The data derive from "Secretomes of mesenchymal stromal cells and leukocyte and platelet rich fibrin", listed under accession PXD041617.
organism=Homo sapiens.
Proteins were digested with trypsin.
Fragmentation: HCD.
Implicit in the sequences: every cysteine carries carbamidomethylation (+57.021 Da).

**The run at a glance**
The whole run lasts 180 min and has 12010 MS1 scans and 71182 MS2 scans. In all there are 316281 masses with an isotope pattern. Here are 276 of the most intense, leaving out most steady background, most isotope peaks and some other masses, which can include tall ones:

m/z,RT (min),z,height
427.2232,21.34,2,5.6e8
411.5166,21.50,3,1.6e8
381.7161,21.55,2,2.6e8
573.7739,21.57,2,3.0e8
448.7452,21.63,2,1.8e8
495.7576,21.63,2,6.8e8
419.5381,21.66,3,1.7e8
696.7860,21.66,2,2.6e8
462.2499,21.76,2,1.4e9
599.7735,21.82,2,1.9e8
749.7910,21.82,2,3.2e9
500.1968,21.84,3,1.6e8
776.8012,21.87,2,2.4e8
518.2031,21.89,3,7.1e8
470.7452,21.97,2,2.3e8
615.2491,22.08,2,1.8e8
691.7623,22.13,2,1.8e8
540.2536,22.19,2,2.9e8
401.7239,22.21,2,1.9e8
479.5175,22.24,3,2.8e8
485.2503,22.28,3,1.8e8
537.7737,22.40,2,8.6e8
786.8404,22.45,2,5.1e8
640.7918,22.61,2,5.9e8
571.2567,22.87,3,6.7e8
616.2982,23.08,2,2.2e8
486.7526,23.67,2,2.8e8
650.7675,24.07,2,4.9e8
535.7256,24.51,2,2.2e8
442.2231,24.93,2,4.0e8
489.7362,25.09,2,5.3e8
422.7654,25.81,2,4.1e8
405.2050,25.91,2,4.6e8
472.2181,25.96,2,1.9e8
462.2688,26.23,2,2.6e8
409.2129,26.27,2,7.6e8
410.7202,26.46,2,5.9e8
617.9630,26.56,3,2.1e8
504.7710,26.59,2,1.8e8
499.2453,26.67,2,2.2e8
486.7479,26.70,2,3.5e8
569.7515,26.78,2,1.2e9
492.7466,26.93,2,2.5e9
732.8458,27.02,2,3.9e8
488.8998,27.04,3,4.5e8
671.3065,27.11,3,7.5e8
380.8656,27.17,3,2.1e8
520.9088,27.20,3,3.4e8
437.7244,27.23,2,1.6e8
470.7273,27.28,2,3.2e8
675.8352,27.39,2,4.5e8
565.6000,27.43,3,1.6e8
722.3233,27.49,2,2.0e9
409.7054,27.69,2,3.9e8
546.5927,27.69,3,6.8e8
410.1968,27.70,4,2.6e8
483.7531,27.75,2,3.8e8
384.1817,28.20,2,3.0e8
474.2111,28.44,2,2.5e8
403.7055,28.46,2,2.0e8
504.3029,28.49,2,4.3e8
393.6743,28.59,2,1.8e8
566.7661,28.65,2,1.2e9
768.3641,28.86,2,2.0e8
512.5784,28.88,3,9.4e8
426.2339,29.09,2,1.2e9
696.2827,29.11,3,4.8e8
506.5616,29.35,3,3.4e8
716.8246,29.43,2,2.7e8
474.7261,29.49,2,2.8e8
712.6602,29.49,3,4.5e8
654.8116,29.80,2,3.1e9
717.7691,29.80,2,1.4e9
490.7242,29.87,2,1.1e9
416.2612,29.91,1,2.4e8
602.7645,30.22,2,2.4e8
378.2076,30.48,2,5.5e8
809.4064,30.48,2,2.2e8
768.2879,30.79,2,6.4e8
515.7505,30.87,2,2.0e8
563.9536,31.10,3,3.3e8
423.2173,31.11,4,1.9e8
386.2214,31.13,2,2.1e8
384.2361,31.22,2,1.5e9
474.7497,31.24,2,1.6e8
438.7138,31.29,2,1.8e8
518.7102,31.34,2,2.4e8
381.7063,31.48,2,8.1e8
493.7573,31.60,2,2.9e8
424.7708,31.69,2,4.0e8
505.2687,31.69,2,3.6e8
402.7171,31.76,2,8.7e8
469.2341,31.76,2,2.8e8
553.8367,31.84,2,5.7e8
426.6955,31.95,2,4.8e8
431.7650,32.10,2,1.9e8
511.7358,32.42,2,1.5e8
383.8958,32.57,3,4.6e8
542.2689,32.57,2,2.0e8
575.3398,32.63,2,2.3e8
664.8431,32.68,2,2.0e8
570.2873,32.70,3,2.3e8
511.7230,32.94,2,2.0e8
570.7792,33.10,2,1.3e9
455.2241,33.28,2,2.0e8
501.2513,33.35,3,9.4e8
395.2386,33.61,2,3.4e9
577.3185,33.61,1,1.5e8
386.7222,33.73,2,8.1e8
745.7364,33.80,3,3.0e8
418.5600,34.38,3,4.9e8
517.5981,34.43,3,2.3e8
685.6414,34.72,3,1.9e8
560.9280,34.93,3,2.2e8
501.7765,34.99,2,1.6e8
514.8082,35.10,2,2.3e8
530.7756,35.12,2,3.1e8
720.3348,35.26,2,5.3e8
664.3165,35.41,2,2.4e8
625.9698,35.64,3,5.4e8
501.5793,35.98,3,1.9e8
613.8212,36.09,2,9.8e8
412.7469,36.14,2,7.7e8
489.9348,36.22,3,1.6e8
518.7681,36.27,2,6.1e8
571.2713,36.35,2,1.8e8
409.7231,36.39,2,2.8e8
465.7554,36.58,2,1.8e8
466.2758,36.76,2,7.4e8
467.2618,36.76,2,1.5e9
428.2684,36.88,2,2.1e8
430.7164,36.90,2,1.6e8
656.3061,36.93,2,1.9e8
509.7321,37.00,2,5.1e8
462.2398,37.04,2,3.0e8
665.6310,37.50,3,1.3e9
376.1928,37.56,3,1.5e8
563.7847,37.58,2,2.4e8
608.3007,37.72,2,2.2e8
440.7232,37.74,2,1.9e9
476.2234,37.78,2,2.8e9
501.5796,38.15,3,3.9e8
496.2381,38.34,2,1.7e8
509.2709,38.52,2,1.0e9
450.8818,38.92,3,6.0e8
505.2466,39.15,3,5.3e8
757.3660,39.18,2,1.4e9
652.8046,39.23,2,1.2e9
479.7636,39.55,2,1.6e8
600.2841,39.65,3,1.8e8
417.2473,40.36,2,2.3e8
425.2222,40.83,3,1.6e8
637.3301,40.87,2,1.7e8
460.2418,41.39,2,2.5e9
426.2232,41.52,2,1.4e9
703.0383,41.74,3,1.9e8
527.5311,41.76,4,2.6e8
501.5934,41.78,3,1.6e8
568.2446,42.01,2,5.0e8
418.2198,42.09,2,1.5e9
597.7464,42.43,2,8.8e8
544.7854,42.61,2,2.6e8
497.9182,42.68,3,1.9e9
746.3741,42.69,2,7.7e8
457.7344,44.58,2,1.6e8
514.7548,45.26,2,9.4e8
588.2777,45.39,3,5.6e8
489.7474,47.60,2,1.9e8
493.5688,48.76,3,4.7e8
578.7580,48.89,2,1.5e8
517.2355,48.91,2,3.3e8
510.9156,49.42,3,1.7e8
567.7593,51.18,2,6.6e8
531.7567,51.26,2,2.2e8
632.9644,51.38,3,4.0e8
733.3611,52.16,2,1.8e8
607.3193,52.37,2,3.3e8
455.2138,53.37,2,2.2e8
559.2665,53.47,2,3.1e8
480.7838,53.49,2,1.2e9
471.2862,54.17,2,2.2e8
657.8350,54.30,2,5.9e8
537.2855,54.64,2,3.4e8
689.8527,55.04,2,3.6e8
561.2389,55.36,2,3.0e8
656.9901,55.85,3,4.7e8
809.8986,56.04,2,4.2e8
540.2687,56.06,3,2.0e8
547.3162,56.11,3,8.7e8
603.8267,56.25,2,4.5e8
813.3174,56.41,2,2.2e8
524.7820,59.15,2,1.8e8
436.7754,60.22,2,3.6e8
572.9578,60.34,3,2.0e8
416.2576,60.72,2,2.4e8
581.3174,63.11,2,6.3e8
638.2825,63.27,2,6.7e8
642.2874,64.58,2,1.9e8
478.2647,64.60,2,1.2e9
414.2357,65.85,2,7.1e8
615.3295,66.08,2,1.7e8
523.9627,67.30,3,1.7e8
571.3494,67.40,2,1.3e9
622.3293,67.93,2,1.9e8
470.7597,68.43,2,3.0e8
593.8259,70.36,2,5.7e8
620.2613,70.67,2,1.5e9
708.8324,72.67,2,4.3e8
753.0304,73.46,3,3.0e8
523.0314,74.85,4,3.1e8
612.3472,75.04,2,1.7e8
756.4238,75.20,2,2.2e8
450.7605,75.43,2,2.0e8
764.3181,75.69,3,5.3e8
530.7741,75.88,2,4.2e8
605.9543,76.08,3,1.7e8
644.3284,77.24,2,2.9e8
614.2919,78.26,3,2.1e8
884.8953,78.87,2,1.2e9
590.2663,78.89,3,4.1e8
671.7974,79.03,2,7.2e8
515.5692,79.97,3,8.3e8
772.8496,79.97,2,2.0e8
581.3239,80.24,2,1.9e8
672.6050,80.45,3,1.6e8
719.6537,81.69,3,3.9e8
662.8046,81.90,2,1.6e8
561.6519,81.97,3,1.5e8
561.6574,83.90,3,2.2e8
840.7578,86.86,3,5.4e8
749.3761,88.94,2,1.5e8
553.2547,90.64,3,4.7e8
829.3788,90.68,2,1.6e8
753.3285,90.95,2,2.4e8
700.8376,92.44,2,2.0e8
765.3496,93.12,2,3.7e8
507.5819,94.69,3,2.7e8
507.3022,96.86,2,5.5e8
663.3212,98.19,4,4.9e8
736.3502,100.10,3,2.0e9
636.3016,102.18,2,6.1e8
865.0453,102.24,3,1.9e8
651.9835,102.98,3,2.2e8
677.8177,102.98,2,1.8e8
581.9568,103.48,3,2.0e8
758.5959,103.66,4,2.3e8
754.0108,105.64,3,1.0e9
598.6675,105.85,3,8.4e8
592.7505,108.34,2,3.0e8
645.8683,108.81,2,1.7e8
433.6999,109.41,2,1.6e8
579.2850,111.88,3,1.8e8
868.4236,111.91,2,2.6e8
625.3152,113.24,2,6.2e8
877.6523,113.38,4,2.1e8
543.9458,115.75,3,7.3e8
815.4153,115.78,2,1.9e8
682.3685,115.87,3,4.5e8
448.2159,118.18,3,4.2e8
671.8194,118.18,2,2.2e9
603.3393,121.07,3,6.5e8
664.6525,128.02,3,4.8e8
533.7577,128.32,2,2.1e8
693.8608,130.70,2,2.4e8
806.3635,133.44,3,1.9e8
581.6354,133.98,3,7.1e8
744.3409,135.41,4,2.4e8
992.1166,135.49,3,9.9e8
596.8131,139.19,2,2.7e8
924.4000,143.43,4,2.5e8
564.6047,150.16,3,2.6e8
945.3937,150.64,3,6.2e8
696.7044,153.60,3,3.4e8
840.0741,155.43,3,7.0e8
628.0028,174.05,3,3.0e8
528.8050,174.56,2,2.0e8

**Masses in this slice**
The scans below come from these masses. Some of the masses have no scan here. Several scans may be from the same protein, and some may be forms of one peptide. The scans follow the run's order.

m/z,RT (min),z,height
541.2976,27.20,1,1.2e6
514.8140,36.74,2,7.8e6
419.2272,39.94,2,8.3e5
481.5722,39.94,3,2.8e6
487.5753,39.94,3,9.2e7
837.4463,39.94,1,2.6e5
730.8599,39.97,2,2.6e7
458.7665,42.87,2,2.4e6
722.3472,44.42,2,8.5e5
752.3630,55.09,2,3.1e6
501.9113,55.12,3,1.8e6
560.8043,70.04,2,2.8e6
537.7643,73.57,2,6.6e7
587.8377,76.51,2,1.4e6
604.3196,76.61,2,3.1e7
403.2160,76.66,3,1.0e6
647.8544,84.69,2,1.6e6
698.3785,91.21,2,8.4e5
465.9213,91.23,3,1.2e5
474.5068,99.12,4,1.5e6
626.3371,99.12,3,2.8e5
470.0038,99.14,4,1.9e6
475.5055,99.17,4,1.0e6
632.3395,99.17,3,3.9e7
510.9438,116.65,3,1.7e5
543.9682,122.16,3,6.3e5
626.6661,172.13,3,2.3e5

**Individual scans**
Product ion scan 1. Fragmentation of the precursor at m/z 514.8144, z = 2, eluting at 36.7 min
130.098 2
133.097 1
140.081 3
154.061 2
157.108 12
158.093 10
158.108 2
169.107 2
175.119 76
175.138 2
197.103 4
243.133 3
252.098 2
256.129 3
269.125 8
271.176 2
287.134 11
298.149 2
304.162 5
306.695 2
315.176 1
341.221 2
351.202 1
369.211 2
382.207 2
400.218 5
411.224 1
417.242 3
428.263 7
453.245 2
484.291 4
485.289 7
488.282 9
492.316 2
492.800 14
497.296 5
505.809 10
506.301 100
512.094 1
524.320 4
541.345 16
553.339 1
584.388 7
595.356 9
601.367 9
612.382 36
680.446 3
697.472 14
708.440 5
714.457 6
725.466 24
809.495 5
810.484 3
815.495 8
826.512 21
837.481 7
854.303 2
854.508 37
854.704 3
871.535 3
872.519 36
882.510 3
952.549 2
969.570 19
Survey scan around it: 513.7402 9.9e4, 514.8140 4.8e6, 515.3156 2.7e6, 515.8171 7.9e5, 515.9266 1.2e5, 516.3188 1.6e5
Labelled peaks: y1 at 175.119, y2 at 304.162, y3 at 417.242, y4 at 488.282, y5 at 601.367, y6 at 714.457, y7 at 815.495, y8 at 872.519, b3 at 315.176, b4 at 428.263, b5 at 541.345, b5^2 at 271.176, b6 at 612.382, b6^2 at 306.695, b7 at 725.466, b8 at 854.508, y1-H2O at 157.108, y1-NH3 at 158.093, y2-NH3 at 287.134, y3-NH3 at 400.218, b2-NH3 at 197.103, b3-NH3 at 298.149, b5-NH3 at 524.320, b6-NH3 at 595.356, b7-NH3 at 708.440, b8-NH3 at 837.481, a6 at 584.388, a7 at 697.472, a8 at 826.512, prec-H2O^2 at 505.809, prec-NH3^2 at 506.301, internal LE at 243.133
Best hit: RGTLLALER
Posterior probability: 0.99
From: Thrombospondin-1 (THBS1, P07996)

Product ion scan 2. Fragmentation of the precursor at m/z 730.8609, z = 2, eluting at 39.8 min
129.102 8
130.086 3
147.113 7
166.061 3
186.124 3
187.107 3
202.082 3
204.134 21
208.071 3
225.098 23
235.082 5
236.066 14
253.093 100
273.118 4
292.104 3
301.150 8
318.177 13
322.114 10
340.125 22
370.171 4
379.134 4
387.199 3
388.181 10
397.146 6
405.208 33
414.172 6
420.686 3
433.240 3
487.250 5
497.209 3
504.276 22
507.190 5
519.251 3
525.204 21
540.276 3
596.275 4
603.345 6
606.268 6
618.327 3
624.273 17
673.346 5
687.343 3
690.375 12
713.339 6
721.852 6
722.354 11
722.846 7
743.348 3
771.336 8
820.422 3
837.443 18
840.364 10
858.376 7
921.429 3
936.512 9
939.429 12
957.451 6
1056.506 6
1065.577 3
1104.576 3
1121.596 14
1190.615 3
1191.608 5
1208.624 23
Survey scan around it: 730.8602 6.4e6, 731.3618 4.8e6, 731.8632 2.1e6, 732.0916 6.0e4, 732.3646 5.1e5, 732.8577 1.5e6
Labelled peaks: y1 at 147.113, y2 at 204.134, y3 at 318.177, y4 at 405.208, y5 at 504.276, y6 at 603.345, y7 at 690.375, y8 at 837.443, y9 at 936.512, y11 at 1121.596, y12 at 1208.624, y13^2 at 673.346, b2 at 253.093, b3 at 340.125, b4 at 397.146, b5 at 525.204, b6 at 624.273, b7 at 771.336, b8 at 858.376, b10 at 1056.506, y1-H2O at 129.102, y1-NH3 at 130.086, y2-H2O at 186.124, y2-NH3 at 187.107, y3-NH3 at 301.150, y4-H2O at 387.199, y4-NH3 at 388.181, y5-NH3 at 487.250, y8-NH3 at 820.422, y11-NH3 at 1104.576, y12-H2O at 1190.615, y12-NH3 at 1191.608, b2-H2O at 235.082, b3-H2O at 322.114, b4-H2O at 379.134, b5-H2O at 507.190, b6-H2O at 606.268, b8-H2O at 840.364, b8-H2O^2 at 420.686, b9-H2O at 939.429, a2 at 225.098, a5 at 497.209, a6 at 596.275, a7 at 743.348, prec-H2O^2 at 721.852, internal SN at 202.082, internal SGQ at 273.118, prec-H2O^2 iso1 at 722.354
Best hit: DHSGQVFSVVSNGK
Posterior probability: 0.99
From: Thrombospondin-1 (THBS1, P07996)

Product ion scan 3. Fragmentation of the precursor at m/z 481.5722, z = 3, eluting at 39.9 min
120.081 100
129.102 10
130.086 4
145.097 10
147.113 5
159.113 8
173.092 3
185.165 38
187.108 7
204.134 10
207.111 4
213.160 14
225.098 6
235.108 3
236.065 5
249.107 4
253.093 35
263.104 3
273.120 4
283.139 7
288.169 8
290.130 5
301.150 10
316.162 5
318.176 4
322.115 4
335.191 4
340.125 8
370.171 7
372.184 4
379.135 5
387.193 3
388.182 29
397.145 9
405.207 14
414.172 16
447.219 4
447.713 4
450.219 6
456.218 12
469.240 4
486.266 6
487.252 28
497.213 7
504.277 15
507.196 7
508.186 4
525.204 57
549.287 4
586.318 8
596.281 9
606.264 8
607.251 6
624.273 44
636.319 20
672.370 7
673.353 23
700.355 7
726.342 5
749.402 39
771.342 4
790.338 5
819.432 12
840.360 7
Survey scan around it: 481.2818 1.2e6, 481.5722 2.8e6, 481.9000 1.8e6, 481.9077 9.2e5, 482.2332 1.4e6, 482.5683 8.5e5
Against scan 2, the neutral mass is about 18.01 Da lighter. The peaks in common include that scan's b5, b6, b7, y1, y2, y3, y4 and y5. Moved by the same mass: scan 2's b8 to 840.360, y7 to 672.370, y8 to 819.432.
Labelled peaks: y1 at 147.113, y2 at 204.134, y3 at 318.176, y4 at 405.207, y5 at 504.277, y7 at 672.370, y8 at 819.432, b2 at 253.093, b3 at 340.125, b4 at 397.145, b5 at 525.204, b5^2 at 263.104, b6 at 624.273, b7 at 771.342, b8 at 840.360, y1-H2O at 129.102, y1-NH3 at 130.086, y2-NH3 at 187.108, y3-NH3 at 301.150, y4-H2O at 387.193, y4-NH3 at 388.182, y5-H2O at 486.266, y5-NH3 at 487.252, y6-NH3 at 586.318, b3-H2O at 322.115, b4-H2O at 379.135, b5-H2O at 507.196, b6-H2O at 606.264, b6-NH3 at 607.251, a2 at 225.098, a6 at 596.281, internal SGQ at 273.120, internal VFS[Dehydrated] at 316.162, internal SGQV at 372.184, immonium F at 120.081
Best hit: DHSGQVFS[Dehydrated]VVSNGK
Posterior probability: 0.90
From: Thrombospondin-1 (THBS1, P07996)

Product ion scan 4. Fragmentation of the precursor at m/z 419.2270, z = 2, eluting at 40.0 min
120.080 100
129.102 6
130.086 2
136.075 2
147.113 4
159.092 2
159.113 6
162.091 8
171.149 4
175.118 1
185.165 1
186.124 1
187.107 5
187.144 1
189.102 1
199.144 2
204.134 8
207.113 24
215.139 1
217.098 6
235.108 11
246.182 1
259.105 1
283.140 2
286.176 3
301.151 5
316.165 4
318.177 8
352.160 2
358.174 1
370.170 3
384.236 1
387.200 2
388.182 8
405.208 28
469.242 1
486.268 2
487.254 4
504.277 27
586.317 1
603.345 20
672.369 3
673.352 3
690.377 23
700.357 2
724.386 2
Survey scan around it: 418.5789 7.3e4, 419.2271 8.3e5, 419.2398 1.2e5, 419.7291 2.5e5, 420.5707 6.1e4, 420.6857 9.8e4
Against scan 2, the neutral mass is about 623.27 Da lighter. The two peak together, so the shorter may have broken off the longer in the ion source. Recurring here: that scan's y1, y2, y3, y4, y5, y6 and y7. Shifted by that mass: scan 2's b8 to 235.108 (b2 here).
Labelled peaks: y1 at 147.113, y2 at 204.134, y3 at 318.177, y4 at 405.208, y5 at 504.277, y6 at 603.345, y7 at 690.377, b2 at 235.108, y1-H2O at 129.102, y1-NH3 at 130.086, y2-H2O at 186.124, y2-NH3 at 187.107, y3-NH3 at 301.151, y4-H2O at 387.200, y4-NH3 at 388.182, y5-H2O at 486.268, y5-NH3 at 487.254, y6-NH3 at 586.317, y7-H2O at 672.369, y7-NH3 at 673.352, b2-H2O at 217.098, b3-H2O at 316.165, a2 at 207.113, internal VV-CO at 171.149, internal VV at 199.144, internal SNG at 259.105, internal SVV at 286.176, internal VSNG at 358.174, immonium F at 120.080
Best hit: FSVVSNGK
Posterior probability: 0.99
From: Thrombospondin-1 (THBS1, P07996)

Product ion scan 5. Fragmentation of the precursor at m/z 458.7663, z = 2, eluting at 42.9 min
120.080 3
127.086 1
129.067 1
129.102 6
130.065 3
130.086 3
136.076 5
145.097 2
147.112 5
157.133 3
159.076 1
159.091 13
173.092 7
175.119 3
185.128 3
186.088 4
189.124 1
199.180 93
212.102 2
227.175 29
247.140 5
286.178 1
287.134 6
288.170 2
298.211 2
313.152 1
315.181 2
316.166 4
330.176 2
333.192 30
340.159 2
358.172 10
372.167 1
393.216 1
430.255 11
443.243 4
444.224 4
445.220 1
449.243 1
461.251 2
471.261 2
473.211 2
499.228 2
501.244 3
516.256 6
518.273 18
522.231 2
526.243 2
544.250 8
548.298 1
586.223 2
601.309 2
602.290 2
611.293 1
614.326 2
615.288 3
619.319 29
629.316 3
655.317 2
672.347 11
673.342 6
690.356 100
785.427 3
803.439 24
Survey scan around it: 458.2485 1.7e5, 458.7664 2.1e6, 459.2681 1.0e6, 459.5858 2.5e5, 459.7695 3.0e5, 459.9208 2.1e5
Labelled peaks: y1 at 147.112, y2 at 333.192, y3 at 461.251, y4 at 518.273, y5 at 619.319, y6 at 690.356, y7 at 803.439, b2 at 227.175, b3 at 298.211, y1-H2O at 129.102, y1-NH3 at 130.086, y2-H2O at 315.181, y2-NH3 at 316.166, y3-H2O at 443.243, y3-NH3 at 444.224, y4-NH3 at 501.244, y5-H2O at 601.309, y5-NH3 at 602.290, y6-H2O at 672.347, y7-H2O at 785.427, y7-H2O^2 at 393.216, a2 at 199.180, internal AT-CO at 145.097, internal LA-CO at 157.133, internal TG at 159.076, internal AT at 173.092, internal LA at 185.128, internal GQ at 186.088, internal LAT at 286.178, internal TGQ at 287.134, internal ATGQ at 358.172, internal GQW at 372.167, internal TGQW at 473.211, immonium W at 159.091
Best hit: LLATGQWK
Posterior probability: 0.99
From: Thrombospondin-1 (THBS1, P07996)

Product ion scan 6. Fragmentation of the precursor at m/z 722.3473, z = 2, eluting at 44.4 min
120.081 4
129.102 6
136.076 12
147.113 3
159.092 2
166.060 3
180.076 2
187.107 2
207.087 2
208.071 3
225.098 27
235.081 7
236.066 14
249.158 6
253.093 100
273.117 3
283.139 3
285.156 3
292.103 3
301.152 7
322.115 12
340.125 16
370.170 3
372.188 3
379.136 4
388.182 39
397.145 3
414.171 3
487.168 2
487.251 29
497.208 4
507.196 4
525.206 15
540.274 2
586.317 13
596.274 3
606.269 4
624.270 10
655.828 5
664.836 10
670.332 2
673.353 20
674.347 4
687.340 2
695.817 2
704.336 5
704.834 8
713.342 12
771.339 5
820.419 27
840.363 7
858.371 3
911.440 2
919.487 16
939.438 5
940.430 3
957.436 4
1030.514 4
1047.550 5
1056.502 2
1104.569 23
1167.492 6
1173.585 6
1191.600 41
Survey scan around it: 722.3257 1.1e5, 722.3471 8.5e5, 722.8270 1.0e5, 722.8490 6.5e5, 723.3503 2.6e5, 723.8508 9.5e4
Relative to scan 2, the neutral mass is about 17.03 Da lighter. Shared peaks include that scan's b3, b4, b5, b6, b7, b8, b10 and y1. Shifted by that mass: that scan's y3 to 301.152, y4 to 388.182, y5 to 487.251, y6 to 586.317, y7 to 673.353.
Labelled peaks: y1 at 147.113, y3 at 301.152, y4 at 388.182, y5 at 487.251, y6 at 586.317, y7 at 673.353, y8 at 820.419, y9 at 919.487, y10 at 1047.550, y11 at 1104.569, y12 at 1191.600, y13^2 at 664.836, b2 at 253.093, b3 at 340.125, b4 at 397.145, b5 at 525.206, b6 at 624.270, b7 at 771.339, b8 at 858.371, b9 at 957.436, b10 at 1056.502, y1-H2O at 129.102, y2-NH3 at 187.107, y3-H2O at 283.139, y4-H2O at 370.170, y10-NH3 at 1030.514, y12-H2O at 1173.585, y13-H2O^2 at 655.828, b2-H2O at 235.081, b3-H2O at 322.115, b4-H2O at 379.136, b5-H2O at 507.196, b6-H2O at 606.269, b8-H2O at 840.363, b9-H2O at 939.438, b9-NH3 at 940.430, a2 at 225.098, a5 at 497.208, prec-H2O^2 at 713.342, internal SGQ at 273.117, internal GQV at 285.156, internal SGQV at 372.188, immonium F at 120.081
Best hit: DHSGQVFSVVSN[Ammonia-loss]GK
Posterior probability: 0.65
From: Thrombospondin-1 (THBS1, P07996), if the peptide is right

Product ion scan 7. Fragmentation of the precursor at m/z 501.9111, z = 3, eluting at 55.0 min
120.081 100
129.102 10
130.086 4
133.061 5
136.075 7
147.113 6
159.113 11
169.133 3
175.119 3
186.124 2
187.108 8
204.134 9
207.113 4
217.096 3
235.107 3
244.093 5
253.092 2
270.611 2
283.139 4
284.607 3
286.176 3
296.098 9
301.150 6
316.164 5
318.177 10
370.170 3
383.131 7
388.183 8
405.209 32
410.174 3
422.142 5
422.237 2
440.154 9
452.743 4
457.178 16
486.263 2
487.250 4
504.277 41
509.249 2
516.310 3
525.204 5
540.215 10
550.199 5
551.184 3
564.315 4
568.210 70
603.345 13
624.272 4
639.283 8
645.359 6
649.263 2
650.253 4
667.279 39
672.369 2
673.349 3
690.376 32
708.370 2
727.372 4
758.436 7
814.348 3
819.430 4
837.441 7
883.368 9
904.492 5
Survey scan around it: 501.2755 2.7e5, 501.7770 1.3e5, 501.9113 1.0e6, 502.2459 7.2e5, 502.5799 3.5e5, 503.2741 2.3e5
Relative to scan 2, the neutral mass is about 43.00 Da heavier. Shared peaks include scan 2's y2, y3, y4, y5, y6, y7, y8 and y13^2. Shifted by that mass: scan 2's b2 to 296.098, b3 to 383.131, b4 to 440.154, b5 to 568.210, b6 to 667.279.
Labelled peaks: y1 at 147.113, y2 at 204.134, y3 at 318.177, y4 at 405.209, y5 at 504.277, y6 at 603.345, y7 at 690.376, y8 at 837.441, y13^2 at 673.349, b2 at 296.098, b3 at 383.131, b4 at 440.154, b5 at 568.210, b5^2 at 284.607, b6 at 667.279, b7 at 814.348, y1-H2O at 129.102, y1-NH3 at 130.086, y2-H2O at 186.124, y2-NH3 at 187.108, y3-NH3 at 301.150, y4-NH3 at 388.183, y5-H2O at 486.263, y5-NH3 at 487.250, y7-H2O at 672.369, y8-H2O at 819.430, b4-H2O at 422.142, b5-H2O at 550.199, b5-NH3 at 551.184, b6-H2O at 649.263, b6-NH3 at 650.253, b8-H2O at 883.368, a5 at 540.215, a6 at 639.283, internal FS-CO at 207.113, internal FS-H2O at 217.096, internal FS at 235.107, internal SVV at 286.176, immonium F at 120.081
Best hit: [Carbamyl]-DHSGQVFSVVSNGK
Posterior probability: 0.90
From: Thrombospondin-1 (THBS1, P07996)

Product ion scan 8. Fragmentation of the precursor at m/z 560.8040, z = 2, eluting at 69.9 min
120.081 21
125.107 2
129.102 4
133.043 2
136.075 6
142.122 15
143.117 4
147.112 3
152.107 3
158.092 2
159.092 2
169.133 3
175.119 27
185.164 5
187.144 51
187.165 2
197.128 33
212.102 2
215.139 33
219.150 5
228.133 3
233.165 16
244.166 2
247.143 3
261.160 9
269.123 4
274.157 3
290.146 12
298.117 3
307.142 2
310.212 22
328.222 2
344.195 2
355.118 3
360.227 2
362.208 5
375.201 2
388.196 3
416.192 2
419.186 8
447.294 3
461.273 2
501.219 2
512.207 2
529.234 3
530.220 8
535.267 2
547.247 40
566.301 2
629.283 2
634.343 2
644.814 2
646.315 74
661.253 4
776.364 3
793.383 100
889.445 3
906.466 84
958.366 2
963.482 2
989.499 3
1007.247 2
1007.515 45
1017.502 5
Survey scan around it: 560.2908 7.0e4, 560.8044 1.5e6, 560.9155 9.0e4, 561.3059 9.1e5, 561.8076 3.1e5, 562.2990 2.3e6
Labelled peaks: y1 at 175.119, y2 at 290.146, y3 at 419.186, y4 at 547.247, y5 at 646.315, y6 at 793.383, y7 at 906.466, y8 at 1007.515, b2 at 215.139, b3 at 328.222, y1-NH3 at 158.092, y4-H2O at 529.234, y4-NH3 at 530.220, y5-NH3 at 629.283, y6-NH3 at 776.364, y7-NH3 at 889.445, y8-H2O at 989.499, b2-H2O at 197.128, b3-H2O at 310.212, a2 at 187.144, internal FV-CO at 219.150, internal VQ at 228.133, internal LF-CO at 233.165, internal FV at 247.143, internal LF at 261.160, internal TLF-H2O at 344.195, internal LFV at 360.227, internal TLF at 362.208, internal FVQ at 375.201, internal TLFV at 461.273, immonium F at 120.081
Best hit: ITLFVQEDR
Posterior probability: 0.99
From: Thrombospondin-1 (THBS1, P07996)

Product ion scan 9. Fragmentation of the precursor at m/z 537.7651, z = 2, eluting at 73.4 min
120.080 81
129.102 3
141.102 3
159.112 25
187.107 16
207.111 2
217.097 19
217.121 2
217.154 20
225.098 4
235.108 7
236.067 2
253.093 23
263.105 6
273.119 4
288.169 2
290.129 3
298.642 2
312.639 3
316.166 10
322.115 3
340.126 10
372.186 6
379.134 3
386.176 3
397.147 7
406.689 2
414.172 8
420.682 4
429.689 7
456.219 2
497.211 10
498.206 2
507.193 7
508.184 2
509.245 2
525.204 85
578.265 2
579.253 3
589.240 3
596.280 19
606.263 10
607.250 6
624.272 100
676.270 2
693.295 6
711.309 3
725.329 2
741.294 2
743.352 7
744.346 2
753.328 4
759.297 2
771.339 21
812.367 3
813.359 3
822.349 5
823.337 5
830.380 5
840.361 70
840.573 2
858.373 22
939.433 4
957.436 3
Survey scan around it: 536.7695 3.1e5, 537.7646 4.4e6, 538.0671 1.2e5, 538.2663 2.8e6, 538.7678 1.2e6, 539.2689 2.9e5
Compared with scan 2, the neutral mass is about 386.19 Da lighter. Shared peaks include that scan's b2, b3, b4, b5, b6, b7 and b8. Shifted by that mass: scan 2's y6 to 217.154 (y2 here).
Labelled peaks: y2 at 217.154, b2 at 253.093, b3 at 340.126, b4 at 397.147, b5 at 525.204, b5^2 at 263.105, b6 at 624.272, b6^2 at 312.639, b7 at 771.339, b7^2 at 386.176, b8 at 858.373, b8^2 at 429.689, b9 at 957.436, b3-H2O at 322.115, b4-H2O at 379.134, b5-H2O at 507.193, b5-NH3 at 508.184, b6-H2O at 606.263, b6-NH3 at 607.250, b7-H2O at 753.328, b8-H2O at 840.361, b8-H2O^2 at 420.682, b9-H2O at 939.433, a2 at 225.098, a5 at 497.211, a6 at 596.280, a8 at 830.380, internal SV-CO at 159.112, internal SV at 187.107, internal FS-CO at 207.111, internal FS-H2O at 217.097, internal FS at 235.108, internal SGQ at 273.119, internal SGQV at 372.186, immonium F at 120.080
Best hit: DHSGQVFSVV
Posterior probability: 0.99
From: Thrombospondin-1 (THBS1, P07996)

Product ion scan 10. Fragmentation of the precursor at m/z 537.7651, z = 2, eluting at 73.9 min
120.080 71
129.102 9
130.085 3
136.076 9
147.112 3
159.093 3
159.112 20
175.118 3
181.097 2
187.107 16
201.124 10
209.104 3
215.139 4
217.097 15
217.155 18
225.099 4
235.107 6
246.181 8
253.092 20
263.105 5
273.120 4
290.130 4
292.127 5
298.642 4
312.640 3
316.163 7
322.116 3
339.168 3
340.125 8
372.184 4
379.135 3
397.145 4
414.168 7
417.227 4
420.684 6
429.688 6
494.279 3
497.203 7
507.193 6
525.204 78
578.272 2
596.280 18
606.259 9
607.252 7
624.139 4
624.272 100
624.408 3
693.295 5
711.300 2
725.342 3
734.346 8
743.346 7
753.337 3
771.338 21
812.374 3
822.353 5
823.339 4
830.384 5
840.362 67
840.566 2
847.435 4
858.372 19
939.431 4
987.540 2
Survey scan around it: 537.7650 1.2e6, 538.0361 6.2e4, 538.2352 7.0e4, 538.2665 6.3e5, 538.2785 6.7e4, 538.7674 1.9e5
Same precursor as scan 9. Shared peaks include scan 9's b5, b5^2, b6, b6^2, b7, b8, b8^2 and y2.
Labelled peaks: y2 at 217.155, b2 at 253.092, b3 at 340.125, b4 at 397.145, b5 at 525.204, b5^2 at 263.105, b6 at 624.272, b6^2 at 312.640, b7 at 771.338, b8 at 858.372, b8^2 at 429.688, b3-H2O at 322.116, b4-H2O at 379.135, b5-H2O at 507.193, b6-H2O at 606.259, b6-NH3 at 607.252, b8-H2O at 840.362, b8-H2O^2 at 420.684, b9-H2O at 939.431, a2 at 225.099, a6 at 596.280, a7 at 743.346, internal SV-CO at 159.112, internal SV at 187.107, internal FS-H2O at 217.097, internal FS at 235.107, internal SGQ at 273.120, immonium F at 120.080
Best hit: DHSGQVFSVV
Posterior probability: 0.99
From: Thrombospondin-1 (THBS1, P07996)

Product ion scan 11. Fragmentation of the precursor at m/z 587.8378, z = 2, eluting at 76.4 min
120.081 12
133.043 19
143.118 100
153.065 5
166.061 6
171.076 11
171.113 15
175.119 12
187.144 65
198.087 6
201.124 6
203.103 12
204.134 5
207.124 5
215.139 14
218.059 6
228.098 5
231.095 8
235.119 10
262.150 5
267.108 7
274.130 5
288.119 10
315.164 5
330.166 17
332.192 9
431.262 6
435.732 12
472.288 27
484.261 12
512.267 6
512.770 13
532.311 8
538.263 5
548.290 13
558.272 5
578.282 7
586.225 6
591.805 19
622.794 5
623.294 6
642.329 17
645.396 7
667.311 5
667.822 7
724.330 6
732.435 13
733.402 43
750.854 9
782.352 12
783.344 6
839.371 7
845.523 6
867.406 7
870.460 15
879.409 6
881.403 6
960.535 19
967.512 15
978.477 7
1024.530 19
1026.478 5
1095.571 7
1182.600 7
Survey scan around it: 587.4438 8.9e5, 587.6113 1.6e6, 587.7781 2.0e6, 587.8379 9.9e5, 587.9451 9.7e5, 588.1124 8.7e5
Labelled peaks: y2 at 204.134, y3 at 332.192, y4 at 431.262, y5 at 532.311, y6 at 645.396, y7 at 732.435, y8 at 845.523, y9 at 960.535, b2 at 215.139, b3 at 330.166, y3-NH3 at 315.164, b5-H2O at 512.267, a2 at 187.144
Best hit: TLDLSLTVQGK
Posterior probability: 0.99
From: Thrombospondin-1 (THBS1, P07996)

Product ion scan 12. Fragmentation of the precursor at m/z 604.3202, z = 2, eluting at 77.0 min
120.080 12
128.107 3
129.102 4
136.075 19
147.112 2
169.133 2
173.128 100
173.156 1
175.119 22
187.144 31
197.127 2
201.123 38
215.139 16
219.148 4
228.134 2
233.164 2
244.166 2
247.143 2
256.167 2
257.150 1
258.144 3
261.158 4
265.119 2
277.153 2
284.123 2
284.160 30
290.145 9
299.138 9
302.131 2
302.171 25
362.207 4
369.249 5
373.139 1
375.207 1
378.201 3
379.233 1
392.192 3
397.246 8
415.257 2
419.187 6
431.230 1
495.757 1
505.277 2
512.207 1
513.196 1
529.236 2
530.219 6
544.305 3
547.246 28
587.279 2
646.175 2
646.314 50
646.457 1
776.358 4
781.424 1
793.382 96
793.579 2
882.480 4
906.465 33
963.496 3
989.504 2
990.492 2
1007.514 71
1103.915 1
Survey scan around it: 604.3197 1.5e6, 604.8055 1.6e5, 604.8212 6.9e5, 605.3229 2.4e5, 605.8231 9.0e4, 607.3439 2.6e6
Relative to scan 8, this peptide measures about 87.03 Da heavier. Recurring here: scan 8's y1, y2, y3, y4, y5, y6, y7 and y8. Moved by the same mass: that scan's b2 to 302.171 (b3 here), b3 to 415.257 (b4 here).
Labelled peaks: y1 at 175.119, y2 at 290.145, y3 at 419.187, y4 at 547.246, y5 at 646.314, y6 at 793.382, y7 at 906.465, y8 at 1007.514, b2 at 201.123, b3 at 302.171, b4 at 415.257, y4-H2O at 529.236, y4-NH3 at 530.219, y6-NH3 at 776.358, y8-H2O at 989.504, y8-NH3 at 990.492, b3-H2O at 284.160, b4-H2O at 397.246, a2 at 173.128, internal IT-CO at 187.144, internal IT-H2O at 197.127, internal IT at 215.139, internal FV-CO at 219.148, internal VQ at 228.134, internal LF-CO at 233.164, internal FV at 247.143, internal LF at 261.158, internal TLF at 362.207, immonium F at 120.080
Best hit: SITLFVQEDR
Posterior probability: 0.99
From: Thrombospondin-1 (THBS1, P07996)

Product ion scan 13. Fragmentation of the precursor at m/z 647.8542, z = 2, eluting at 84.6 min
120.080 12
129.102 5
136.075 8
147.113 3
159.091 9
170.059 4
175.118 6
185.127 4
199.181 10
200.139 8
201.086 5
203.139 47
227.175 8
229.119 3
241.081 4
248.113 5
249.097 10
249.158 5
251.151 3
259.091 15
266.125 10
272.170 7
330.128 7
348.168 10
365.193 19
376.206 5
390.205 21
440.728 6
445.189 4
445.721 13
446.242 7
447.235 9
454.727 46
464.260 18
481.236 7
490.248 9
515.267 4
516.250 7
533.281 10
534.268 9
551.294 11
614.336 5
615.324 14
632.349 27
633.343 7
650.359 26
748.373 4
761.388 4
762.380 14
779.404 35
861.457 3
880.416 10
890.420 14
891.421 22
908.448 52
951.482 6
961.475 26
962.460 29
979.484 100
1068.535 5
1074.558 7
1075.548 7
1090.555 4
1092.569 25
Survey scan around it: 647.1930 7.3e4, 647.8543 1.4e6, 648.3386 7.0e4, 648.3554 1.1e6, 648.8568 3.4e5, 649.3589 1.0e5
Labelled peaks: y2 at 203.139, b2 at 266.125, b3 at 365.193, b4 at 464.260, b5 at 551.294, b6 at 650.359, b7 at 779.404, b7^2 at 390.205, b8 at 908.448, b8^2 at 454.727, b9 at 979.484, b9^2 at 490.248, b10 at 1092.569, y2-H2O at 185.127, b2-H2O at 248.113, b2-NH3 at 249.097, b3-NH3 at 348.168, b4-NH3 at 447.235, b5-H2O at 533.281, b5-NH3 at 534.268, b6-H2O at 632.349, b7-H2O at 761.388, b7-NH3 at 762.380, b8-NH3 at 891.421, b8-H2O^2 at 445.721, b9-H2O at 961.475, b9-NH3 at 962.460, b9-H2O^2 at 481.236, b10-H2O at 1074.558, b10-NH3 at 1075.548, a9 at 951.482, internal LL-CO at 199.181, internal EA at 201.086, internal LL at 227.175, internal VE at 229.119, internal EE-H2O at 241.081, internal EE at 259.091, internal EEA at 330.128
Best hit: QHVVSVEEALLA
Posterior probability: 0.99
From: Thrombospondin-1 (THBS1, P07996)

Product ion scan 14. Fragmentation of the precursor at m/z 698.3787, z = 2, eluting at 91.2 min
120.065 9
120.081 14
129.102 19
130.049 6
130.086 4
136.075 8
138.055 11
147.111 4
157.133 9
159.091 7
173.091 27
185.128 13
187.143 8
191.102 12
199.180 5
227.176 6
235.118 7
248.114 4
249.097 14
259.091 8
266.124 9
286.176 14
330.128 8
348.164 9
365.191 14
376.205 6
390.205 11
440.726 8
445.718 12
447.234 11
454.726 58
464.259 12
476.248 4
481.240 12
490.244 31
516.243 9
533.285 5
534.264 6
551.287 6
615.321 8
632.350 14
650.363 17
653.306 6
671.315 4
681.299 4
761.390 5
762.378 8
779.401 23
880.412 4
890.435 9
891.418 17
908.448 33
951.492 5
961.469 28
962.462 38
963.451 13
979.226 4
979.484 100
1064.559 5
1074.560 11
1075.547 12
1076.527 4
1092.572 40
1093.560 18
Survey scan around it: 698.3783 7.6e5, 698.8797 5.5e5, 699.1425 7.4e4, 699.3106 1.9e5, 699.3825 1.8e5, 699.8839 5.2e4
Against scan 13, this peptide measures about 101.05 Da heavier. Recurring here: that scan's b6, b7, b7^2, b8, b8^2, b9, b9^2 and b10.
Labelled peaks: y1 at 120.065, y2 at 191.102, b2 at 266.124, b3 at 365.191, b4 at 464.259, b5 at 551.287, b6 at 650.363, b7 at 779.401, b7^2 at 390.205, b8 at 908.448, b8^2 at 454.726, b9 at 979.484, b9^2 at 490.244, b10 at 1092.572, y2-H2O at 173.091, y3-H2O at 286.176, b2-H2O at 248.114, b2-NH3 at 249.097, b3-NH3 at 348.164, b4-NH3 at 447.234, b5-H2O at 533.285, b5-NH3 at 534.264, b6-H2O at 632.350, b7-H2O at 761.390, b7-NH3 at 762.378, b8-H2O at 890.435, b8-NH3 at 891.418, b8-H2O^2 at 445.718, b9-H2O at 961.469, b9-NH3 at 962.462, b9-H2O^2 at 481.240, b10-H2O at 1074.560, b10-NH3 at 1075.547, a9 at 951.492, internal AL-CO at 157.133, internal AL at 185.128, internal LL-CO at 199.180, internal LL at 227.176, internal EE at 259.091, internal EEA at 330.128
Best hit: QHVVSVEEALLAT
Posterior probability: 0.99
From: Thrombospondin-1 (THBS1, P07996)

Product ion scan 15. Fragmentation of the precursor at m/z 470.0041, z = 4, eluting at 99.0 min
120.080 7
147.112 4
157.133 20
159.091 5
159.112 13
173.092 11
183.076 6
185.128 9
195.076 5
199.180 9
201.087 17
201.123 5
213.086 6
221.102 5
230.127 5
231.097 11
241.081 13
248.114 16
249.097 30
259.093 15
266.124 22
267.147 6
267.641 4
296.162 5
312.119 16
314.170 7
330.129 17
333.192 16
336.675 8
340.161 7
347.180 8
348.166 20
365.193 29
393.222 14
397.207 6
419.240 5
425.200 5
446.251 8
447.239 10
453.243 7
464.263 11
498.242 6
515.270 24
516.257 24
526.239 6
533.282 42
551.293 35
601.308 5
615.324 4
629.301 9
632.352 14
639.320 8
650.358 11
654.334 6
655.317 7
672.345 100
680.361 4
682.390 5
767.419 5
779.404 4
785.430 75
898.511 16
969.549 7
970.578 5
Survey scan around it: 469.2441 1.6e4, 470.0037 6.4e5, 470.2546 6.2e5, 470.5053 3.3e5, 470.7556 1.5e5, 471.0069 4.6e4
Compared with scan 14, this peptide measures about 481.24 Da heavier. The peaks in common include that scan's b2, b3, b4, b5, b6 and b7. Moved by the same mass: that scan's y1 to 601.308 (y5 here), y2 to 672.345 (y6 here).
Labelled peaks: y1 at 147.112, y2 at 333.192, y5 at 601.308, y6 at 672.345, y6^2 at 336.675, y7 at 785.430, y7^2 at 393.222, y8 at 898.511, y9 at 969.549, b2 at 266.124, b3 at 365.193, b4 at 464.263, b5 at 551.293, b6 at 650.358, b7 at 779.404, b13^2 at 680.361, y6-H2O at 654.334, y6-NH3 at 655.317, y7-H2O at 767.419, b2-H2O at 248.114, b2-NH3 at 249.097, b3-H2O at 347.180, b3-NH3 at 348.166, b4-H2O at 446.251, b4-NH3 at 447.239, b5-H2O at 533.282, b5-H2O^2 at 267.147, b6-H2O at 632.352, internal AL-CO at 157.133, internal EA-CO at 173.092, internal EA-H2O at 183.076, internal AL at 185.128, internal EA at 201.087, internal EE-CO at 231.097, internal EE-H2O at 241.081, internal EE at 259.093, internal EAL-H2O at 296.162, internal EEA-H2O at 312.119, internal EAL at 314.170, internal EEA at 330.129, internal AT[Dehydrated]GQ at 340.161, immonium W at 159.091
Best hit: QHVVSVEEALLAT[Dehydrated]GQWK
Posterior probability: 0.85
From: Thrombospondin-1 (THBS1, P07996)

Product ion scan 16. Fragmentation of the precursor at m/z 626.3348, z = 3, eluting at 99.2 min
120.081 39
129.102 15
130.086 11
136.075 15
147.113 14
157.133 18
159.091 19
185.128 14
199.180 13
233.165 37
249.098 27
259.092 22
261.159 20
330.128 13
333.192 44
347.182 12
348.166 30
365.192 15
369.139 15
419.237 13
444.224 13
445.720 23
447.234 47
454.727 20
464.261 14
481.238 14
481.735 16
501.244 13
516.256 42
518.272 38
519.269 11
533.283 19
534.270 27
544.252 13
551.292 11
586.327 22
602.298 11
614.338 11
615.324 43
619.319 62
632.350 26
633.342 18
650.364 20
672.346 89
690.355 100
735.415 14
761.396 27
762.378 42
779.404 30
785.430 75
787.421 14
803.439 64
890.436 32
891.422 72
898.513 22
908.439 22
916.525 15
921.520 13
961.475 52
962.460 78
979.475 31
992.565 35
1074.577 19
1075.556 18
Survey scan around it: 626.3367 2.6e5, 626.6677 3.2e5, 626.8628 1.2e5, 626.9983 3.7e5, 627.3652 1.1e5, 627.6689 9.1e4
Same neutral mass and time as scan 15, whose b4, b5, b6, b7, y2, y6, y7 and y8 recur. So this is probably the same peptide, though this scan can't settle it alone.
Labelled peaks: nothing assigned
Best hit: no reliable match

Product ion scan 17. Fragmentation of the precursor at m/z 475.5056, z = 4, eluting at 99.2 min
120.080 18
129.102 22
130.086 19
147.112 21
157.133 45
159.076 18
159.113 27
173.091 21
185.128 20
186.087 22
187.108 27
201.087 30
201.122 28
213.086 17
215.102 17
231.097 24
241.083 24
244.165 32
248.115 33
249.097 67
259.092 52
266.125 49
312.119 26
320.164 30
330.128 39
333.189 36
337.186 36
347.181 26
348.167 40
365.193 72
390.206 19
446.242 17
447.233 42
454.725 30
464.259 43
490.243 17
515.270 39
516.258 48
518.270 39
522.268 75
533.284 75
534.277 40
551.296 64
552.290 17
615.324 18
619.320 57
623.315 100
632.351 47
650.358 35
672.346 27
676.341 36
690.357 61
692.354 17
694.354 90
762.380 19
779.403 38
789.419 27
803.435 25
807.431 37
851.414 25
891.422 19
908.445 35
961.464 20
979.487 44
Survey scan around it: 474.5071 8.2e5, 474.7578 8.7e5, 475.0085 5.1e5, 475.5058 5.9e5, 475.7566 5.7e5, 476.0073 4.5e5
Compared with scan 15, the neutral mass is about 22.01 Da heavier. Recurring here: scan 15's b2, b3, b4, b5, b6, b7 and y1. Moved by the same mass: scan 15's y5 to 623.315, y6 to 694.354, y7 to 807.431.
Labelled peaks: y1 at 147.112, y2 at 337.186, y4 at 522.268, y5 at 623.315, y6 at 694.354, y7 at 807.431, b2 at 266.125, b3 at 365.193, b4 at 464.259, b5 at 551.296, b6 at 650.358, b7 at 779.403, b7^2 at 390.206, b8 at 908.445, b8^2 at 454.725, b9 at 979.487, b9^2 at 490.243, y1-H2O at 129.102, y1-NH3 at 130.086, y2-NH3 at 320.164, y6-H2O at 676.341, y7-H2O at 789.419, y10-NH3^2 at 552.290, b2-H2O at 248.115, b2-NH3 at 249.097, b3-H2O at 347.181, b3-NH3 at 348.167, b4-NH3 at 447.233, b5-H2O at 533.284, b5-NH3 at 534.277, b6-H2O at 632.351, b7-NH3 at 762.380, b8-NH3 at 891.422, b9-H2O at 961.464, internal AL-CO at 157.133, internal TG at 159.076, internal VS-CO at 159.113, internal AT at 173.091, internal AL at 185.128, internal GQ at 186.087, internal VS at 187.108, internal EA at 201.087, internal EE-CO at 231.097, internal EE-H2O at 241.083, internal EE at 259.092, internal EEA-H2O at 312.119, internal EEA at 330.128
Best hit: QHVVSVEEALLATGQW[Trp->Kynurenin]K
Posterior probability: 0.75
From: Thrombospondin-1 (THBS1, P07996), if the peptide is right

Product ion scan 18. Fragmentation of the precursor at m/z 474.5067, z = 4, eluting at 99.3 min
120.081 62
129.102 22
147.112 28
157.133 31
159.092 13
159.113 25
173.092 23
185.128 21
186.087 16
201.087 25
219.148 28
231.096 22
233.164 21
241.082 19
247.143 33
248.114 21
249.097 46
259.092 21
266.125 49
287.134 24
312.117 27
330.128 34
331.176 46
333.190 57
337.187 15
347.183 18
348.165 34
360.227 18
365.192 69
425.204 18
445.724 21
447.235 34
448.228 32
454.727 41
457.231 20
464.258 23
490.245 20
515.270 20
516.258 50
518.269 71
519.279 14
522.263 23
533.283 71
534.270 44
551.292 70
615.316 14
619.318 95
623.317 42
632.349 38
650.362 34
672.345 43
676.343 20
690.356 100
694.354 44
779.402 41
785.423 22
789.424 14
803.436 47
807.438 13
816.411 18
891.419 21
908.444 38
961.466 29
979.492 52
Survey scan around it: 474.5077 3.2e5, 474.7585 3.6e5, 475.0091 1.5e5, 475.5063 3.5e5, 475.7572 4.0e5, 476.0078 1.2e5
Compared with scan 15, this peptide measures about 18.01 Da heavier. Recurring here: scan 15's b2, b3, b4, b5, b6, b7, y1 and y2. Moved by the same mass: scan 15's y5 to 619.318, y6 to 690.356, y7 to 803.436.
Labelled peaks: y1 at 147.112, y2 at 333.190, y4 at 518.269, y5 at 619.318, y6 at 690.356, y7 at 803.436, y11^2 at 623.317, b2 at 266.125, b3 at 365.192, b4 at 464.258, b5 at 551.292, b6 at 650.362, b7 at 779.402, b8 at 908.444, b8^2 at 454.727, b9 at 979.492, b9^2 at 490.245, y1-H2O at 129.102, y6-H2O at 672.345, y7-H2O at 785.423, b2-H2O at 248.114, b2-NH3 at 249.097, b3-H2O at 347.183, b3-NH3 at 348.165, b4-NH3 at 447.235, b5-H2O at 533.283, b5-NH3 at 534.270, b6-H2O at 632.349, b8-NH3 at 891.419, b8-H2O^2 at 445.724, b9-H2O at 961.466, internal AL-CO at 157.133, internal AT at 173.092, internal AL at 185.128, internal GQ at 186.087, internal EA at 201.087, internal EE-CO at 231.096, internal EE-H2O at 241.082, internal EE at 259.092, internal TGQ at 287.134, internal EEA-H2O at 312.117, internal EEA at 330.128, immonium W at 159.092
Best hit: QHVVSVEEALLATGQWK
Posterior probability: 0.99
From: Thrombospondin-1 (THBS1, P07996)

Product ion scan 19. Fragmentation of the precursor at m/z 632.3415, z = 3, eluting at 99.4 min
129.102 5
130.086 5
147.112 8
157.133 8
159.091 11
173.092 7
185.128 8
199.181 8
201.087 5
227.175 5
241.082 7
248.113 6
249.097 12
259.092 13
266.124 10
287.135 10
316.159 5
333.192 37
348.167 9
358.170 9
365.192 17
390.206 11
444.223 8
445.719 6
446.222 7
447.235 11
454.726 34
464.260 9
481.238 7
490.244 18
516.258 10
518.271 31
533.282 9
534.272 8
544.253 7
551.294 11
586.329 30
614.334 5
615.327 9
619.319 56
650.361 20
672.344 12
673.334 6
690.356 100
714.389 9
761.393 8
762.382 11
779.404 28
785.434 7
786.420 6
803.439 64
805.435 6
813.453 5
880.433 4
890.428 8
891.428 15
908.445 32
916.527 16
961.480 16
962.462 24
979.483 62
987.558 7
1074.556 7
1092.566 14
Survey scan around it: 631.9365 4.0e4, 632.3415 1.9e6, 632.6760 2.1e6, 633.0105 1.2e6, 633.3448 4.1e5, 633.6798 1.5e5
Same neutral mass as scan 18, in a different charge state and at about the same time. The peaks in common include scan 18's b9, b9^2, y1, y2, y4, y5, y6 and y7.
Labelled peaks: y1 at 147.112, y2 at 333.192, y4 at 518.271, y5 at 619.319, y6 at 690.356, y7 at 803.439, y8 at 916.527, y9 at 987.558, b2 at 266.124, b3 at 365.192, b4 at 464.260, b5 at 551.294, b6 at 650.361, b7 at 779.404, b7^2 at 390.206, b8 at 908.445, b8^2 at 454.726, b9 at 979.483, b9^2 at 490.244, b10 at 1092.566, y1-H2O at 129.102, y1-NH3 at 130.086, y3-NH3 at 444.223, y6-H2O at 672.344, y6-NH3 at 673.334, y7-H2O at 785.434, y7-NH3 at 786.420, b2-H2O at 248.113, b2-NH3 at 249.097, b3-NH3 at 348.167, b4-NH3 at 447.235, b5-H2O at 533.282, b5-NH3 at 534.272, b7-H2O at 761.393, b7-NH3 at 762.382, b8-H2O at 890.428, b8-H2O^2 at 445.719, b9-H2O at 961.480, b9-NH3 at 962.462, b9-H2O^2 at 481.238, b10-H2O at 1074.556, internal AL-CO at 157.133, internal AT at 173.092, internal AL at 185.128, internal LL-CO at 199.181, internal EA at 201.087, internal LL at 227.175, internal EE-H2O at 241.082, internal EE at 259.092, internal TGQ at 287.135, internal ATGQ at 358.170, immonium W at 159.091
Best hit: QHVVSVEEALLATGQWK
Posterior probability: 0.99
From: Thrombospondin-1 (THBS1, P07996)

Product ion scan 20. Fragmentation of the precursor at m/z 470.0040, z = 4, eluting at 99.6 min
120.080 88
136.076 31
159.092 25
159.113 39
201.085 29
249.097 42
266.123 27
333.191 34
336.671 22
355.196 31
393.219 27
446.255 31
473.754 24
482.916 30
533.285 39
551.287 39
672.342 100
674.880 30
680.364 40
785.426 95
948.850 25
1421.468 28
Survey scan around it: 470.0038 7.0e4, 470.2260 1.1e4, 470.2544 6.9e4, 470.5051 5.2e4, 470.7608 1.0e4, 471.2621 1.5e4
Labelled peaks: y2 at 333.191, y6 at 672.342, y6^2 at 336.671, y7 at 785.426, y7^2 at 393.219, b2 at 266.123, b5 at 551.287, b13^2 at 680.364, b2-NH3 at 249.097, b4-H2O at 446.255, b5-H2O at 533.285, internal EA at 201.085, immonium W at 159.092
Best hit: QHVVSVEEALLAT[Dehydrated]GQWK
Posterior probability: 0.40
From: Thrombospondin-1 (THBS1, P07996), if the peptide is right

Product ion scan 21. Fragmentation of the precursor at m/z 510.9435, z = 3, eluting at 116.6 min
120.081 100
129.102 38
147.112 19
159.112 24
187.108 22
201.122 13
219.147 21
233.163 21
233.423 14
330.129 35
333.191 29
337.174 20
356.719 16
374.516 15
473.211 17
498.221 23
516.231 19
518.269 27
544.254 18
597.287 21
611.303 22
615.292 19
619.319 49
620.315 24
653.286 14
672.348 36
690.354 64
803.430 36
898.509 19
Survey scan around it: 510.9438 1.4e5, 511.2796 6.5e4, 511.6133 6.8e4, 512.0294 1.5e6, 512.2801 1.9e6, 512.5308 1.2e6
Compared with scan 18, the neutral mass is about 364.19 Da lighter. The peaks in common include scan 18's y1, y2, y4, y5, y6 and y7. Moved by the same mass: that scan's b5 to 187.108 (b2 here), b8 to 544.254 (b5 here), b9 to 615.292 (b6 here).
Labelled peaks: y1 at 147.112, y2 at 333.191, y4 at 518.269, y5 at 619.319, y6 at 690.354, y7 at 803.430, b2 at 187.108, b5 at 544.254, b6 at 615.292, y1-H2O at 129.102, y6-H2O at 672.348, y6-NH3^2 at 337.174, y8-H2O at 898.509, b6-H2O at 597.287, a2 at 159.112, internal EEA at 330.129, internal TGQW at 473.211
Best hit: VSVEEALLATGQWK
Posterior probability: 0.99
From: Thrombospondin-1 (THBS1, P07996)

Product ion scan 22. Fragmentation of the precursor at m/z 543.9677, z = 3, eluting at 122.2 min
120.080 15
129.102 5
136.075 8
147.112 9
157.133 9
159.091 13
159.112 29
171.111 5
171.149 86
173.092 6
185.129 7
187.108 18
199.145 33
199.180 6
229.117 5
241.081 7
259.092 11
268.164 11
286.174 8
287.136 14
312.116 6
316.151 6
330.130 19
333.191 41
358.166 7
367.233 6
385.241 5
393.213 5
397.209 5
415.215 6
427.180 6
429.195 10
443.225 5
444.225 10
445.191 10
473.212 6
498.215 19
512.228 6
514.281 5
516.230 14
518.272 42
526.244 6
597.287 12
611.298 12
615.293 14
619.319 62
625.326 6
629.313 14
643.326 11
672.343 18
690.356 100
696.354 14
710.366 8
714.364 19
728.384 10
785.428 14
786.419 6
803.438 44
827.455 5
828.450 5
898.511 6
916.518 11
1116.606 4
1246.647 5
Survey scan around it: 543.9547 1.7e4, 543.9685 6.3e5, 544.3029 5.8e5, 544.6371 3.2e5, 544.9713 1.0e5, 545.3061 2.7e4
Relative to scan 21, this peptide measures about 99.07 Da heavier. The peaks in common include that scan's y1, y2, y4, y5, y6 and y7. Shifted by that mass: that scan's b2 to 286.174 (b3 here), b5 to 643.326 (b6 here), b6 to 714.364 (b7 here).
Labelled peaks: y1 at 147.112, y2 at 333.191, y4 at 518.272, y5 at 619.319, y6 at 690.356, y7 at 803.438, y8 at 916.518, y10 at 1116.606, b2 at 199.145, b3 at 286.174, b4 at 385.241, b5 at 514.281, b6 at 643.326, b7 at 714.364, b8 at 827.455, y1-H2O at 129.102, y3-NH3 at 444.225, y6-H2O at 672.343, y7-H2O at 785.428, y7-NH3 at 786.419, y7-H2O^2 at 393.213, y8-H2O at 898.511, b3-H2O at 268.164, b4-H2O at 367.233, b6-H2O at 625.326, b7-H2O at 696.354, a2 at 171.149, internal AL-CO at 157.133, internal VS-CO at 159.112, internal AT at 173.092, internal AL at 185.129, internal VS at 187.108, internal VE at 229.117, internal EE-H2O at 241.081, internal EE at 259.092, internal TGQ at 287.136, internal EEA-H2O at 312.116, internal SVE at 316.151, internal EEA at 330.130, internal VSVE at 415.215, internal VEEA at 429.195, internal SVEE at 445.191, internal TGQW at 473.212, immonium W at 159.091
Best hit: VVSVEEALLATGQWK
Posterior probability: 0.99
From: Thrombospondin-1 (THBS1, P07996)

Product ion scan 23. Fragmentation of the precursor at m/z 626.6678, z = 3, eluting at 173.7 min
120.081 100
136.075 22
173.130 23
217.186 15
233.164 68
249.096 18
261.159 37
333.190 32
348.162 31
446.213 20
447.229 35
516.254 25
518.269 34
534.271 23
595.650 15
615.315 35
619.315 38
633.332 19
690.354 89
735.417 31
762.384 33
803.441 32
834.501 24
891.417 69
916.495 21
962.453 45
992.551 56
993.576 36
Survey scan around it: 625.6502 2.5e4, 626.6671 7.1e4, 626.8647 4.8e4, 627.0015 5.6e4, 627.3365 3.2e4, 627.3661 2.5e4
Against scan 18, the neutral mass is about 17.02 Da lighter. The peaks in common include that scan's y2, y4, y5, y6 and y7. Moved by the same mass, divided by the ion's charge: that scan's b5 to 534.271, b6 to 633.332, b7 to 762.384, b8 to 891.417, b8^2 to 446.213.
Labelled peaks: y2 at 333.190, y4 at 518.269, y5 at 619.315, y6 at 690.354, y7 at 803.441, b2 at 249.096, b3 at 348.162, b4 at 447.229, b5 at 534.271, b6 at 633.332, b7 at 762.384, b8 at 891.417, b8^2 at 446.213, b9 at 962.453, b5-H2O at 516.254, b6-H2O at 615.315
Best hit: [Gln->pyro-Glu]-QHVVSVEEALLATGQWK
Posterior probability: 0.90
From: Thrombospondin-1 (THBS1, P07996)

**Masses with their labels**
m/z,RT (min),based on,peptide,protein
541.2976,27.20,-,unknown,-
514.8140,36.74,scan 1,RGTLLALER,THBS1
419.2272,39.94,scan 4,FSVVSNGK,THBS1
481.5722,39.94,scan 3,DHSGQVFS[Dehydrated]VVSNGK,THBS1
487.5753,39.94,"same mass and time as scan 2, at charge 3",DHSGQVFSVVSNGK,THBS1
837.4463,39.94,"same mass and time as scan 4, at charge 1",FSVVSNGK,THBS1
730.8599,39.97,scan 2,DHSGQVFSVVSNGK,THBS1
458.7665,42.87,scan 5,LLATGQWK,THBS1
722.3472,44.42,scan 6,DHSGQVFSVVSN[Ammonia-loss]GK (uncertain),"THBS1, if the peptide is right"
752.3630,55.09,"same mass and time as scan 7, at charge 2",[Carbamyl]-DHSGQVFSVVSNGK,THBS1
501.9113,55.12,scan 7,[Carbamyl]-DHSGQVFSVVSNGK,THBS1
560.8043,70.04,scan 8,ITLFVQEDR,THBS1
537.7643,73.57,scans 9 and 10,DHSGQVFSVV,THBS1
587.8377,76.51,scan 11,TLDLSLTVQGK,THBS1
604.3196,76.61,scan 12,SITLFVQEDR,THBS1
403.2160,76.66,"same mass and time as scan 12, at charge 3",SITLFVQEDR,THBS1
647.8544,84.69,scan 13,QHVVSVEEALLA,THBS1
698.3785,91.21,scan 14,QHVVSVEEALLAT,THBS1
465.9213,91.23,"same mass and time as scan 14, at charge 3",QHVVSVEEALLAT,THBS1
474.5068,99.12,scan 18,QHVVSVEEALLATGQWK,THBS1
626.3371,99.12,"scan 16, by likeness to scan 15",QHVVSVEEALLAT[Dehydrated]GQWK,THBS1
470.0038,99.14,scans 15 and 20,QHVVSVEEALLAT[Dehydrated]GQWK,THBS1
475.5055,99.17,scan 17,QHVVSVEEALLATGQW[Trp->Kynurenin]K (uncertain),"THBS1, if the peptide is right"
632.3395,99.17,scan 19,QHVVSVEEALLATGQWK,THBS1
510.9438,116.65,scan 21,VSVEEALLATGQWK,THBS1
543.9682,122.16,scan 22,VVSVEEALLATGQWK,THBS1
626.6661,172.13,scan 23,[Gln->pyro-Glu]-QHVVSVEEALLATGQWK,THBS1

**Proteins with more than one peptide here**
- Scans 1, 2, 3, 4, 5, 7, 8, 9, 10, 11, 12, 13, 14, 15, 18, 19, 21, 22 and 23: 13 peptides of Thrombospondin-1 (THBS1, P07996). These scans cover residues 101-109, 111-124 and 127-164 of its 1170 residues. Scans 6, 17 and 20 may belong here too.